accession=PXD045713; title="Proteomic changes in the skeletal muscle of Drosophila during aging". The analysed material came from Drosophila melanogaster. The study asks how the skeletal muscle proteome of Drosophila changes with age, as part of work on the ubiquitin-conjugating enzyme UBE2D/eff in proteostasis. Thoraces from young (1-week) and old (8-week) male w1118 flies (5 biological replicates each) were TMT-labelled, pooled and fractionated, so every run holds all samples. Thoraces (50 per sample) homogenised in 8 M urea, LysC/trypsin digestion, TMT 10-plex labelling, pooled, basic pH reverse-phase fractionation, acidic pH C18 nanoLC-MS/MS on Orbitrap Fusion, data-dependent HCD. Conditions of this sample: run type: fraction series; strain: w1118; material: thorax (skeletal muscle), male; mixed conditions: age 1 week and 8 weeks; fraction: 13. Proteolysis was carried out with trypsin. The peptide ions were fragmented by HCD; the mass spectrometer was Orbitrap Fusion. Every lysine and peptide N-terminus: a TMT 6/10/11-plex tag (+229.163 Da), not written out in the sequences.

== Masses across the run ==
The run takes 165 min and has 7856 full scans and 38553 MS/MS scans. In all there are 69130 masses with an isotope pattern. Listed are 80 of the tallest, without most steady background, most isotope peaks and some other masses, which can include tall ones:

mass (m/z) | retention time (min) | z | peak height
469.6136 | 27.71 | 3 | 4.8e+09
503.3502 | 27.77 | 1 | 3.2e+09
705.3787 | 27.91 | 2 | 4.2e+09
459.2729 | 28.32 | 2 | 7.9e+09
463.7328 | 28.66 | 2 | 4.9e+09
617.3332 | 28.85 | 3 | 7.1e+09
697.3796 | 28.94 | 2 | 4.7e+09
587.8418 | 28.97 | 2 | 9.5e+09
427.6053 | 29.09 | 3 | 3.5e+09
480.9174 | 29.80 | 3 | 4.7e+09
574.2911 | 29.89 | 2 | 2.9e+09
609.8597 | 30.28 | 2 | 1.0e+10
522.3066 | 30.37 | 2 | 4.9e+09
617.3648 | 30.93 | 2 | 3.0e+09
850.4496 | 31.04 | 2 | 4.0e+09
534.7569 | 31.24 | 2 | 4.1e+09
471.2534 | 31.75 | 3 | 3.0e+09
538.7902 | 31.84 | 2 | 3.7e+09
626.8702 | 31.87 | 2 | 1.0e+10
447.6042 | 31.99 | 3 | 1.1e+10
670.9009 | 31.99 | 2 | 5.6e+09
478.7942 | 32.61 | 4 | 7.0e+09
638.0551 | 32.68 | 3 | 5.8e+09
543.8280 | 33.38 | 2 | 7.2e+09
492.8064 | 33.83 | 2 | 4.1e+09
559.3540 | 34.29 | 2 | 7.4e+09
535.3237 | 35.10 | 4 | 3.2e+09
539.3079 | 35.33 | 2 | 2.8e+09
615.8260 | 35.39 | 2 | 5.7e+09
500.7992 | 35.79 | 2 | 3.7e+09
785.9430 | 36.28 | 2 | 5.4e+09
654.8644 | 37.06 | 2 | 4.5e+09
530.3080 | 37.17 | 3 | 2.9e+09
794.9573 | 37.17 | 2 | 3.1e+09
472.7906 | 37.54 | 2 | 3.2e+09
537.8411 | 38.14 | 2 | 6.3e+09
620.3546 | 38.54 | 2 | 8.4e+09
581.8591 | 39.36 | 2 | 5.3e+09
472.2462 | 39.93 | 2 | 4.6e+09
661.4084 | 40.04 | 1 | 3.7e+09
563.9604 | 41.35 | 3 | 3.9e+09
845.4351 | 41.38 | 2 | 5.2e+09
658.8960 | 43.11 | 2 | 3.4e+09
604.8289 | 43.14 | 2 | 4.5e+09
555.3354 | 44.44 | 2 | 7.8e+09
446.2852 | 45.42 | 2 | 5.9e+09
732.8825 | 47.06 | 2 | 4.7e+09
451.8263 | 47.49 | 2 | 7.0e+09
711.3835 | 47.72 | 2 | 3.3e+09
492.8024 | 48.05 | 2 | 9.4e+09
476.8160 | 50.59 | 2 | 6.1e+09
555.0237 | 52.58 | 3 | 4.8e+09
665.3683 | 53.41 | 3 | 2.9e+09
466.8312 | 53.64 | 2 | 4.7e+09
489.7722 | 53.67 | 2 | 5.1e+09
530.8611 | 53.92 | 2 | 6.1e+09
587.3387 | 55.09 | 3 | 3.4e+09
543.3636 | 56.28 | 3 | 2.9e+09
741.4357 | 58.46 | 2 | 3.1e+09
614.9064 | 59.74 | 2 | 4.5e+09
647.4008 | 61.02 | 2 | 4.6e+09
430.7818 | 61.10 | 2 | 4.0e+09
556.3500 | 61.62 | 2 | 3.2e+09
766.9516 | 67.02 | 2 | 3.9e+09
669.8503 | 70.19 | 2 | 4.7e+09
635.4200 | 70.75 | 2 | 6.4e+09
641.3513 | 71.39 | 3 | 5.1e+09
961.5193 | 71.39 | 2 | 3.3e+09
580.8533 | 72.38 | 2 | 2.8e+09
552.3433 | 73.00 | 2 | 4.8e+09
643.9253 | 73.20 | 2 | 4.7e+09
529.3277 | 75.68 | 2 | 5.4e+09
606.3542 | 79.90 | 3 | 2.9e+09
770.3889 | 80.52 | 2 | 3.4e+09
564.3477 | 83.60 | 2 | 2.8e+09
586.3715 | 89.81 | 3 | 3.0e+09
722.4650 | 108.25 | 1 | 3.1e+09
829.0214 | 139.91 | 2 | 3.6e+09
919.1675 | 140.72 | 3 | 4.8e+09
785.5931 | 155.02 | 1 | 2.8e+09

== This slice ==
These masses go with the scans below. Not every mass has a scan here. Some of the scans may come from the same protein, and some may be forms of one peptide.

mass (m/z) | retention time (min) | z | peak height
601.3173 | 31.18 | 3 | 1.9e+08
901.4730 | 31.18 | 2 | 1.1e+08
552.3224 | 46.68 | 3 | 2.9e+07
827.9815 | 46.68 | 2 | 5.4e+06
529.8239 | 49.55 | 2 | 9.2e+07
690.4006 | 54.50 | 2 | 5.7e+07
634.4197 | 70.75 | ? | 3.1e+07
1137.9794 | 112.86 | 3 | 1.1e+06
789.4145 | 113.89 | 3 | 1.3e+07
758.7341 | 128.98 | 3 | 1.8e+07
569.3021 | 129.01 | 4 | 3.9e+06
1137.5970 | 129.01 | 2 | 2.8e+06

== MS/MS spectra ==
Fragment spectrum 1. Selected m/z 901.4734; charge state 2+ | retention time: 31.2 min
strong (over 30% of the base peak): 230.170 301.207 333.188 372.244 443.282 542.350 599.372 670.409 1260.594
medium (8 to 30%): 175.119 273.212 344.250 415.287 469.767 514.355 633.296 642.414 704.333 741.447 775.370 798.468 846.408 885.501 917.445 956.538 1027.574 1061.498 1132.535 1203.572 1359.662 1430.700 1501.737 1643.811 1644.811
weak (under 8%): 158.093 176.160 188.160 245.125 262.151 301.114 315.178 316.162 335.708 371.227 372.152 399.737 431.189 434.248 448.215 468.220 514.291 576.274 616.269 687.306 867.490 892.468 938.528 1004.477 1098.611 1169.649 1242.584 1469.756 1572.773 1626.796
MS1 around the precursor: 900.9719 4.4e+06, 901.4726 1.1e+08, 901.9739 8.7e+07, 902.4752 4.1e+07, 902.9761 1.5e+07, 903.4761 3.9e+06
Peak assignments: 443.28 is b3 | 333.19 is y3 | 372.24 is b2 | 230.17 is cleaved tag | 301.21 is b1 | 1260.59 is y16 | 542.35 is b4 | 599.37 is b5 | 670.41 is b6 | 273.21 is a1 | 175.12 is y1 | 1061.50 is y13 | 415.29 is a3 | 1359.66 is y17 | 1132.54 is y14 | 344.25 is a2 | 741.45 is b7 | 1430.70 is y18 | 1501.74 is y19 | 514.36 is a4 | 1027.57 is b11 | 885.50 is b9 | 1203.57 is y15 | 846.41 is y10 | 704.33 is y8 | 798.47 is b8 | 633.30 is y7 | 775.37 is y9 | 917.45 is y11 | 642.41 is a6 | 956.54 is b10 | 1098.61 is b12 | 1004.48 is y12 | 245.13 is y2-NH3 | 158.09 is y1-NH3 | 431.19 is y4-NH3 | 892.47 is precursor-H2O²⁺ | 448.22 is y4 | 616.27 is y7-NH3 | 262.15 is y2 | 938.53 is b10-H2O | 315.18 is y3-H2O | 316.16 is y3-NH3 | 576.27 is y6 | 1169.65 is b13 | 687.31 is y8-NH3 | 867.49 is b9-H2O | 301.11 is int. GGAD | 1469.76 is b17 | 1242.58 is y16-H2O
Peptide call: AAAVGAAGSAAAAGGADASR - 0.99

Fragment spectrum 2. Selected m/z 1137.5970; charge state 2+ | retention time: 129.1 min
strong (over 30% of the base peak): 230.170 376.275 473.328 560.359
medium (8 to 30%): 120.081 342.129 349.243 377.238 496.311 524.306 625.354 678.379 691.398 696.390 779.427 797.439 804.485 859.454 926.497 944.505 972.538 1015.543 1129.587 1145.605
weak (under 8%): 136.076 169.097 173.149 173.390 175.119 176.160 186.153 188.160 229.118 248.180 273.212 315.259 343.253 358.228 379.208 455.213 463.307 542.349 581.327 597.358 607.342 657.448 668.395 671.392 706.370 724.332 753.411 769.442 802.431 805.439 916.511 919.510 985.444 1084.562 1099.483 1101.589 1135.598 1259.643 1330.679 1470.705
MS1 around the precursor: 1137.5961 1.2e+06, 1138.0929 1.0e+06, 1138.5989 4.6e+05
Peak assignments: 230.17 is cleaved tag | 473.33 is y2 | 376.28 is y1 | 560.36 is y3 | 1015.54 is b7 | 377.24 is b1 | 797.44 is b5 | 696.39 is b4 | 625.35 is b3 | 1129.59 is b8 | 1145.61 is y8 | 524.31 is b2 | 804.49 is y5 | 944.51 is b6 | 342.13 is int. PED | 926.50 is b6-H2O | 349.24 is a1 | 691.40 is y4 | 779.43 is b5-H2O | 120.08 is imm(F) | 496.31 is a2 | 678.38 is b4-H2O | 1470.71 is b11 | 542.35 is y3-H2O | 916.51 is a6 | 769.44 is a5 | 919.51 is y6 | 597.36 is a3 | 229.12 is int. DL | 1101.59 is a8 | 1259.64 is y9 | 668.40 is a4 | 1330.68 is y10 | 455.21 is int. PEDL | 607.34 is b3-H2O
Peptide call: FFTATFANPEDLMSPK - 0.99

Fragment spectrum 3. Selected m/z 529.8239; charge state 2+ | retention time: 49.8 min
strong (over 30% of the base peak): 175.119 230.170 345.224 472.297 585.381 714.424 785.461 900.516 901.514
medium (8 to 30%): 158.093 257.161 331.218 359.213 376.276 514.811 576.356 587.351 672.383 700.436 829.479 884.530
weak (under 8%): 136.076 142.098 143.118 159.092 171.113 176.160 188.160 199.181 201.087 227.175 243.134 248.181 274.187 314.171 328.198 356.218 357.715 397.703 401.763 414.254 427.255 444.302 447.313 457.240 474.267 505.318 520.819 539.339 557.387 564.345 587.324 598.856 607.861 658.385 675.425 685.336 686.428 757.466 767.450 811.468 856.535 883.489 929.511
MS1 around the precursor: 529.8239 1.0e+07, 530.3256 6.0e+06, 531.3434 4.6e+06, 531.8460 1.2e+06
Peak assignments: 714.42 is b4 | 785.46 is b5 | 175.12 is y1 | 472.30 is b2 | 585.38 is b3 | 230.17 is cleaved tag | 345.22 is y3 | 359.21 is b1 | 700.44 is y6 | 158.09 is y1-NH3 | 257.16 is y2-NH3 | 331.22 is a1 | 587.35 is y5 | 884.53 is b6 | 686.43 is a4 | 757.47 is a5 | 444.30 is a2 | 474.27 is y4 | 328.20 is y3-NH3 | 557.39 is a3 | 520.82 is precursor-H2O²⁺ | 314.17 is int. IEA | 143.12 is int. AV-CO | 171.11 is int. AV | 274.19 is y2 | 856.54 is a6 | 201.09 is int. EA | 243.13 is int. IE | 199.18 is int. LI-CO | 356.22 is int. LIE | 767.45 is b5-H2O | 427.26 is int. LIEA | 457.24 is y4-NH3 | 227.18 is int. LI
Peptide call: ELIEAVR - 0.99

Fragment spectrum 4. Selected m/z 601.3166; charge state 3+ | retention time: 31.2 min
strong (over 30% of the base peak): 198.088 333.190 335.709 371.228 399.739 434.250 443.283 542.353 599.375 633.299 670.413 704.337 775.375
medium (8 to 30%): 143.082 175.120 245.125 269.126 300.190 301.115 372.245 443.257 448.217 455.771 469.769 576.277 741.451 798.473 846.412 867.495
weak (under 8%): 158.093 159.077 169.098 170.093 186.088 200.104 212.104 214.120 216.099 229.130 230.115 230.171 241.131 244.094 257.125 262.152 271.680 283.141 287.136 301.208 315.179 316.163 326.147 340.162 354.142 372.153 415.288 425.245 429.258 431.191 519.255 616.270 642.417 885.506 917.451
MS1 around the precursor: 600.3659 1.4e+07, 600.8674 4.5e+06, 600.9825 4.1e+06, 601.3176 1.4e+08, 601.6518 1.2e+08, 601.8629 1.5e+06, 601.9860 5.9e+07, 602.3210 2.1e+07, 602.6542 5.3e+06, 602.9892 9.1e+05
Same neutral mass as scan 1, at another charge and at about the same time. Shared peaks include that scan's y3, y4, y6, y7, y8, y9, y10 and y11.
Peak assignments: 599.38 is b5 | 670.41 is b6 | 633.30 is y7 | 333.19 is y3 | 704.34 is y8 | 443.28 is b3 | 775.38 is y9 | 542.35 is b4 | 175.12 is y1 | 846.41 is y10 | 576.28 is y6 | 741.45 is b7 | 867.50 is b9-H2O | 372.25 is b2 | 143.08 is int. AA | 245.13 is y2-NH3 | 798.47 is b8 | 448.22 is y4 | 301.12 is int. GGAD | 158.09 is y1-NH3 | 642.42 is a6 | 301.21 is b1 | 262.15 is y2 | 216.10 is y4-NH3²⁺ | 159.08 is int. SA | 230.17 is cleaved tag | 257.13 is int. GAAG | 186.09 is int. AGG | 316.16 is y3-NH3 | 917.45 is y11 | 519.26 is y5 | 200.10 is int. GAA | 244.09 is int. GAD | 214.12 is int. AAA | 230.12 is int. SAA | 287.14 is int. AAGS | 431.19 is y4-NH3 | 212.10 is int. SAA-H2O | 415.29 is a3 | 315.18 is y3-H2O | 885.51 is b9 | 616.27 is y7-NH3
Peptide call: AAAVGAAGSAAAAGGADASR - 0.99

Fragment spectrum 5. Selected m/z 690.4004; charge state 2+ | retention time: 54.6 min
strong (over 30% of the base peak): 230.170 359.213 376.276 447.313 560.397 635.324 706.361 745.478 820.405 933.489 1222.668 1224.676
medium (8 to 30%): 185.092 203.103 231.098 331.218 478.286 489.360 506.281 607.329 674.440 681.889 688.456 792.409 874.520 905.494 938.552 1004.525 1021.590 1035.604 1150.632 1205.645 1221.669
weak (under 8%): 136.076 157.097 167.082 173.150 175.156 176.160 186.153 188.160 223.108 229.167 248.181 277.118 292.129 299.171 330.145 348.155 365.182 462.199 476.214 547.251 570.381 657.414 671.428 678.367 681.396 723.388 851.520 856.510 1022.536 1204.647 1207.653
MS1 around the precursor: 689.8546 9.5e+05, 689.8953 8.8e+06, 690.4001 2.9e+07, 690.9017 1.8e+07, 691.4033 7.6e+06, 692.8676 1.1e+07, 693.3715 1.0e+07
Peak assignments: 230.17 is cleaved tag | 376.28 is y1 | 820.41 is b5 | 359.21 is b1 | 635.32 is b3 | 560.40 is y3 | 447.31 is y2 | 933.49 is b6 | 745.48 is y5 | 706.36 is b4 | 331.22 is a1 | 506.28 is b2 | 1021.59 is y7 | 674.44 is y4 | 1004.53 is b7 | 607.33 is a3 | 874.52 is y6 | 681.89 is precursor-NH3²⁺ | 478.29 is a2 | 905.49 is a6 | 792.41 is a5 | 681.40 is precursor-H2O²⁺ | 678.37 is a4 | 348.16 is int. FEA | 330.15 is int. FEA-H2O | 657.41 is y4-NH3 | 277.12 is int. FE | 856.51 is y6-H2O | 462.20 is int. FEAN | 299.17 is int. ANL
Peptide call: EFEANLAK - 0.99

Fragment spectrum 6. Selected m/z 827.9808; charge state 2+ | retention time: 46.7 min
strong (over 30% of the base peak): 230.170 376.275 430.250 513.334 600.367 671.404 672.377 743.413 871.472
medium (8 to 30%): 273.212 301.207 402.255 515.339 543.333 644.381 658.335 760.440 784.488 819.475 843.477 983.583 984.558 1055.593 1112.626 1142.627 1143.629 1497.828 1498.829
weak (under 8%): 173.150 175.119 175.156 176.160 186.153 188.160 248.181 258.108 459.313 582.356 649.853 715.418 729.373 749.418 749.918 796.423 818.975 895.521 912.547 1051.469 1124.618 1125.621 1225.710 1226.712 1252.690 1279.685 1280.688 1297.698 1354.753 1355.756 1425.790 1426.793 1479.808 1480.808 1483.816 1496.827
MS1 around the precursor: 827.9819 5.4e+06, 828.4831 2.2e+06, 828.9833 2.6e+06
Peak assignments: 230.17 is cleaved tag | 376.28 is y1 | 430.25 is b2 | 871.47 is b6 | 672.38 is b4 | 671.40 is y4 | 600.37 is y3 | 513.33 is y2 | 743.41 is b5 | 543.33 is b3 | 301.21 is b1 | 984.56 is b7 | 983.58 is y7 | 1055.59 is b8 | 784.49 is y5 | 273.21 is a1 | 402.26 is a2 | 515.34 is a3 | 1112.63 is y8 | 843.48 is a6 | 1143.63 is b9 isotope | 819.48 is precursor-NH3²⁺ | 1142.63 is b9 | 644.38 is a4 | 1226.71 is y9 isotope | 912.55 is y6 | 1225.71 is y9 | 818.98 is precursor-H2O²⁺ | 895.52 is y6-NH3 | 1125.62 is b9-H2O isotope | 1124.62 is b9-H2O | 715.42 is a5 | 1280.69 is b10 isotope | 582.36 is y3-H2O | 1354.75 is y10 | 1279.69 is b10
Peptide call: AEIEAQIASHK - 0.99

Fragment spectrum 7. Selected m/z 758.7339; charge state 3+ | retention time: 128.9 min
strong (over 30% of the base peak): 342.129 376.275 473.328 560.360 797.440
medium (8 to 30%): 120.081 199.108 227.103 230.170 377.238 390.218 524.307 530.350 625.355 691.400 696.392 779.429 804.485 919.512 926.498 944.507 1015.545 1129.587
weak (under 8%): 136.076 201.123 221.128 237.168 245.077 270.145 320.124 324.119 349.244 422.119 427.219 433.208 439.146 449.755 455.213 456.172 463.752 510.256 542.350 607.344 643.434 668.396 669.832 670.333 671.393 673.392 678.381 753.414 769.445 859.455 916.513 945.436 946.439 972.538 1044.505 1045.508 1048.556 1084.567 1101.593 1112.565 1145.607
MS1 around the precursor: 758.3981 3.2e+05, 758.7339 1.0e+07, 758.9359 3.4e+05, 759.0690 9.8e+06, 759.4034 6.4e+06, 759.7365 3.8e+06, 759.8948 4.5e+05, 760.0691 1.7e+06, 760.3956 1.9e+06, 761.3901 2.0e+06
The same neutral mass as scan 2, in a different charge state and at about the same time. Shared peaks include that scan's b8, y1, y2, y3, y4, y5, y6 and y8.
Peak assignments: 473.33 is y2 | 342.13 is int. PED | 560.36 is y3 | 797.44 is b5 | 376.28 is y1 | 120.08 is imm(F) | 691.40 is y4 | 1015.55 is b7 | 1129.59 is b8 | 230.17 is cleaved tag | 779.43 is b5-H2O | 696.39 is b4 | 944.51 is b6 | 625.36 is b3 | 227.10 is int. PE | 524.31 is b2 | 377.24 is b1 | 926.50 is b6-H2O | 919.51 is y6 | 804.49 is y5 | 199.11 is int. PE-CO | 542.35 is y3-H2O | 455.21 is int. PEDL | 456.17 is int. NPED | 916.51 is a6 | 1101.59 is a8 | 1145.61 is y8 | 324.12 is int. PED-H2O | 769.45 is a5 | 668.40 is a4 | 678.38 is b4-H2O | 237.17 is y2²⁺ | 349.24 is a1 | 673.39 is y4-H2O | 607.34 is b3-H2O | 245.08 is int. ED | 1112.57 is b8-NH3 | 1048.56 is y7
Peptide call: FFTATFANPEDLMSPK - 0.99

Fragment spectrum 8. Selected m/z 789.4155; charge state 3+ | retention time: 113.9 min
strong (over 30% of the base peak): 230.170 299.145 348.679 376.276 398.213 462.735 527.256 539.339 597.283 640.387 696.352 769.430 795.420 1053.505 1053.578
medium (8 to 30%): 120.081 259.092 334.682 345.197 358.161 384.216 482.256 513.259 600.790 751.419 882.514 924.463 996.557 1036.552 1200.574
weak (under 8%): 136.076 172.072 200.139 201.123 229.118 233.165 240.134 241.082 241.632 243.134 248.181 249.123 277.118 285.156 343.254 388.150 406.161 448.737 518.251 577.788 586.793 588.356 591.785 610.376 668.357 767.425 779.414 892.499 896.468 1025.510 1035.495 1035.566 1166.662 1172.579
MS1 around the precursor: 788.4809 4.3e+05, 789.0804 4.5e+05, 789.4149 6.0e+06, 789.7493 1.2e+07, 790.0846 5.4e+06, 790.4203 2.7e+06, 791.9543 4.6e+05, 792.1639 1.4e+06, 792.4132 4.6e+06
Peak assignments: 527.26 is b7²⁺ | 769.43 is y4 | 696.35 is b4 | 597.28 is b3 | 348.68 is b4²⁺ | 462.74 is b6²⁺ | 640.39 is y3 | 376.28 is y1 | 1053.51 is b7 | 795.42 is b5 | 299.15 is b3²⁺ | 539.34 is y2 | 398.21 is b5²⁺ | 230.17 is cleaved tag | 1053.58 is y7 | 924.46 is b6 | 120.08 is imm(F) | 751.42 is y4-H2O | 600.79 is b8²⁺ | 1200.57 is b8 | 882.51 is y5 | 259.09 is int. EE | 1036.55 is y7-NH3 | 482.26 is b2 | 358.16 is int. VEE | 996.56 is y6 | 345.20 is b1 | 285.16 is int. IGN | 229.12 is int. VE | 518.25 is b7-H2O²⁺ | 406.16 is int. EEF | 1025.51 is a7 | 1172.58 is a8 | 136.08 is imm(Y) | 767.43 is a5 | 1166.66 is y8 | 668.36 is a4 | 172.07 is int. GN | 241.08 is int. EE-H2O | 591.79 is b8-H2O²⁺ | 388.15 is int. EEF-H2O | 277.12 is int. EF | 241.63 is b2²⁺ | 201.12 is int. VE-CO | 896.47 is a6 | 1035.57 is y7-H2O | 243.13 is int. IE | 1035.50 is b7-H2O | 249.12 is int. EF-CO
Peptide call: DHDVVEEFIGNIETYK - 0.99

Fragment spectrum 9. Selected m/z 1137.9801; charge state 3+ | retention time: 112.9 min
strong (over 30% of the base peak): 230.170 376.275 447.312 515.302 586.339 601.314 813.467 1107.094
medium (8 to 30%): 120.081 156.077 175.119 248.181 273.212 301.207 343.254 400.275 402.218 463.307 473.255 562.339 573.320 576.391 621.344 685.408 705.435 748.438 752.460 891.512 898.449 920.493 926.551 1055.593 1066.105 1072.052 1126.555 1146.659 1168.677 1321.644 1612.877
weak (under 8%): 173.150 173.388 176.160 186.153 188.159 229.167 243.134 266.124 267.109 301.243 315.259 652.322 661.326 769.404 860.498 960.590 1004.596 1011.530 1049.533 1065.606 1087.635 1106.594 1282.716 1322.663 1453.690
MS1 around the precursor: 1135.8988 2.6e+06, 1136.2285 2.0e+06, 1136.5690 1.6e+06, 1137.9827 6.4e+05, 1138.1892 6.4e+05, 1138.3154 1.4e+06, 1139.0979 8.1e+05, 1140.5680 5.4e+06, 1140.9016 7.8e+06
Peak assignments: 230.17 is cleaved tag | 515.30 is b3 | 447.31 is y2 | 813.47 is b6 | 376.28 is y1 | 586.34 is b4 | 685.41 is b5 | 1055.59 is b8 | 301.21 is b1 | 926.55 is b7 | 752.46 is y10²⁺ | 1066.11 is y16²⁺ isotope | 562.34 is y3 | 748.44 is y5 | 400.28 is b2 | 273.21 is a1 | 1146.66 is y9 | 1168.68 is b9 | 1282.72 is b10 | 860.50 is y12²⁺ | 960.59 is y7 | 1065.61 is y16²⁺ | 243.13 is int. IE
Peptide call: AVDAVQIEINPLAETDKGEVISVDAK - 0.99

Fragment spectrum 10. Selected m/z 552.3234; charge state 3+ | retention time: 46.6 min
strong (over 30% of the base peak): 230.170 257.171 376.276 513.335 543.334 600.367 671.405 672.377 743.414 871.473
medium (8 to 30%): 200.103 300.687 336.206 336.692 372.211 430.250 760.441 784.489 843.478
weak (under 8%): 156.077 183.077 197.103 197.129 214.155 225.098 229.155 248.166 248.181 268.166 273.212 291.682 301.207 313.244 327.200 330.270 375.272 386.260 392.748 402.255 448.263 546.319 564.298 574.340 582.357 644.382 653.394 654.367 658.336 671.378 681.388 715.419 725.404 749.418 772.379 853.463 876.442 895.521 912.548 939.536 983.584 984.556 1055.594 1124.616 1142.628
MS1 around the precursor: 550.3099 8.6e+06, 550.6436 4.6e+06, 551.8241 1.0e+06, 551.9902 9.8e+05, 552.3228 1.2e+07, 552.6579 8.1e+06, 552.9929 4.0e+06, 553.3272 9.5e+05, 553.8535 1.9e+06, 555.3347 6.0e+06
The same neutral mass as scan 6, in a different charge state and at about the same time. The peaks in common include that scan's b9, y1, y2, y3, y4, y5, y6 and y7.
Peak assignments: 672.38 is b4 | 871.47 is b6 | 376.28 is y1 | 743.41 is b5 | 671.41 is y4 | 600.37 is y3 | 543.33 is b3 | 513.34 is y2 | 230.17 is cleaved tag | 257.17 is y2²⁺ | 430.25 is b2 | 300.69 is y3²⁺ | 784.49 is y5 | 843.48 is a6 | 336.21 is y4²⁺ | 200.10 is int. AQ | 644.38 is a4 | 984.56 is b7 | 715.42 is a5 | 653.39 is y4-H2O | 301.21 is b1 | 225.10 is int. SH | 1055.59 is b8 | 582.36 is y3-H2O | 291.68 is y3-H2O²⁺ | 402.26 is a2 | 392.75 is y5²⁺ | 273.21 is a1 | 197.10 is int. SH-CO | 895.52 is y6-NH3 | 327.20 is y4-H2O²⁺ | 1142.63 is b9 | 448.26 is y6-NH3²⁺ | 546.32 is precursor-H2O³⁺ | 983.58 is y7 | 912.55 is y6 | 725.40 is b5-H2O | 853.46 is b6-H2O | 654.37 is b4-H2O | 1124.62 is b9-H2O
Peptide call: AEIEAQIASHK - 0.99

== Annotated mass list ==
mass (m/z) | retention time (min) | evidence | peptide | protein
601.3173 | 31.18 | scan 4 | AAAVGAAGSAAAAGGADASR | Arc1
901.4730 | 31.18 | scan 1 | AAAVGAAGSAAAAGGADASR | Arc1
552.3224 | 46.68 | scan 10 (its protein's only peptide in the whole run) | AEIEAQIASHK | Tango1 (rests on one peptide)
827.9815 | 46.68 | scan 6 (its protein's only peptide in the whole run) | AEIEAQIASHK | Tango1 (rests on one peptide)
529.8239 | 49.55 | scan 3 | ELIEAVR | Arc1
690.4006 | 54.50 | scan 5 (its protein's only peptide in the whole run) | EFEANLAK | AIMP2 (rests on one peptide)
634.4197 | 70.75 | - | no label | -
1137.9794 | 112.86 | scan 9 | AVDAVQIEINPLAETDKGEVISVDAK | ScsbetaG
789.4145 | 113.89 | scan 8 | DHDVVEEFIGNIETYK | Arc1
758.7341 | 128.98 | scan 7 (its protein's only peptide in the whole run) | FFTATFANPEDLMSPK | Mgstl (rests on one peptide)
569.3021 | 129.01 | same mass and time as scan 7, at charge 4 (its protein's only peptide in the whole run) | FFTATFANPEDLMSPK | Mgstl (rests on one peptide)
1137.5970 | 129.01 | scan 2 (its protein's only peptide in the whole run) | FFTATFANPEDLMSPK | Mgstl (rests on one peptide)

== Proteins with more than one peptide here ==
- Scans 1, 3, 4 and 8: 3 peptides of Activity-regulated cytoskeleton associated protein 1 (Arc1, Q7K1U0). These scans cover residues 14-40 and 57-72 of its 254 residues.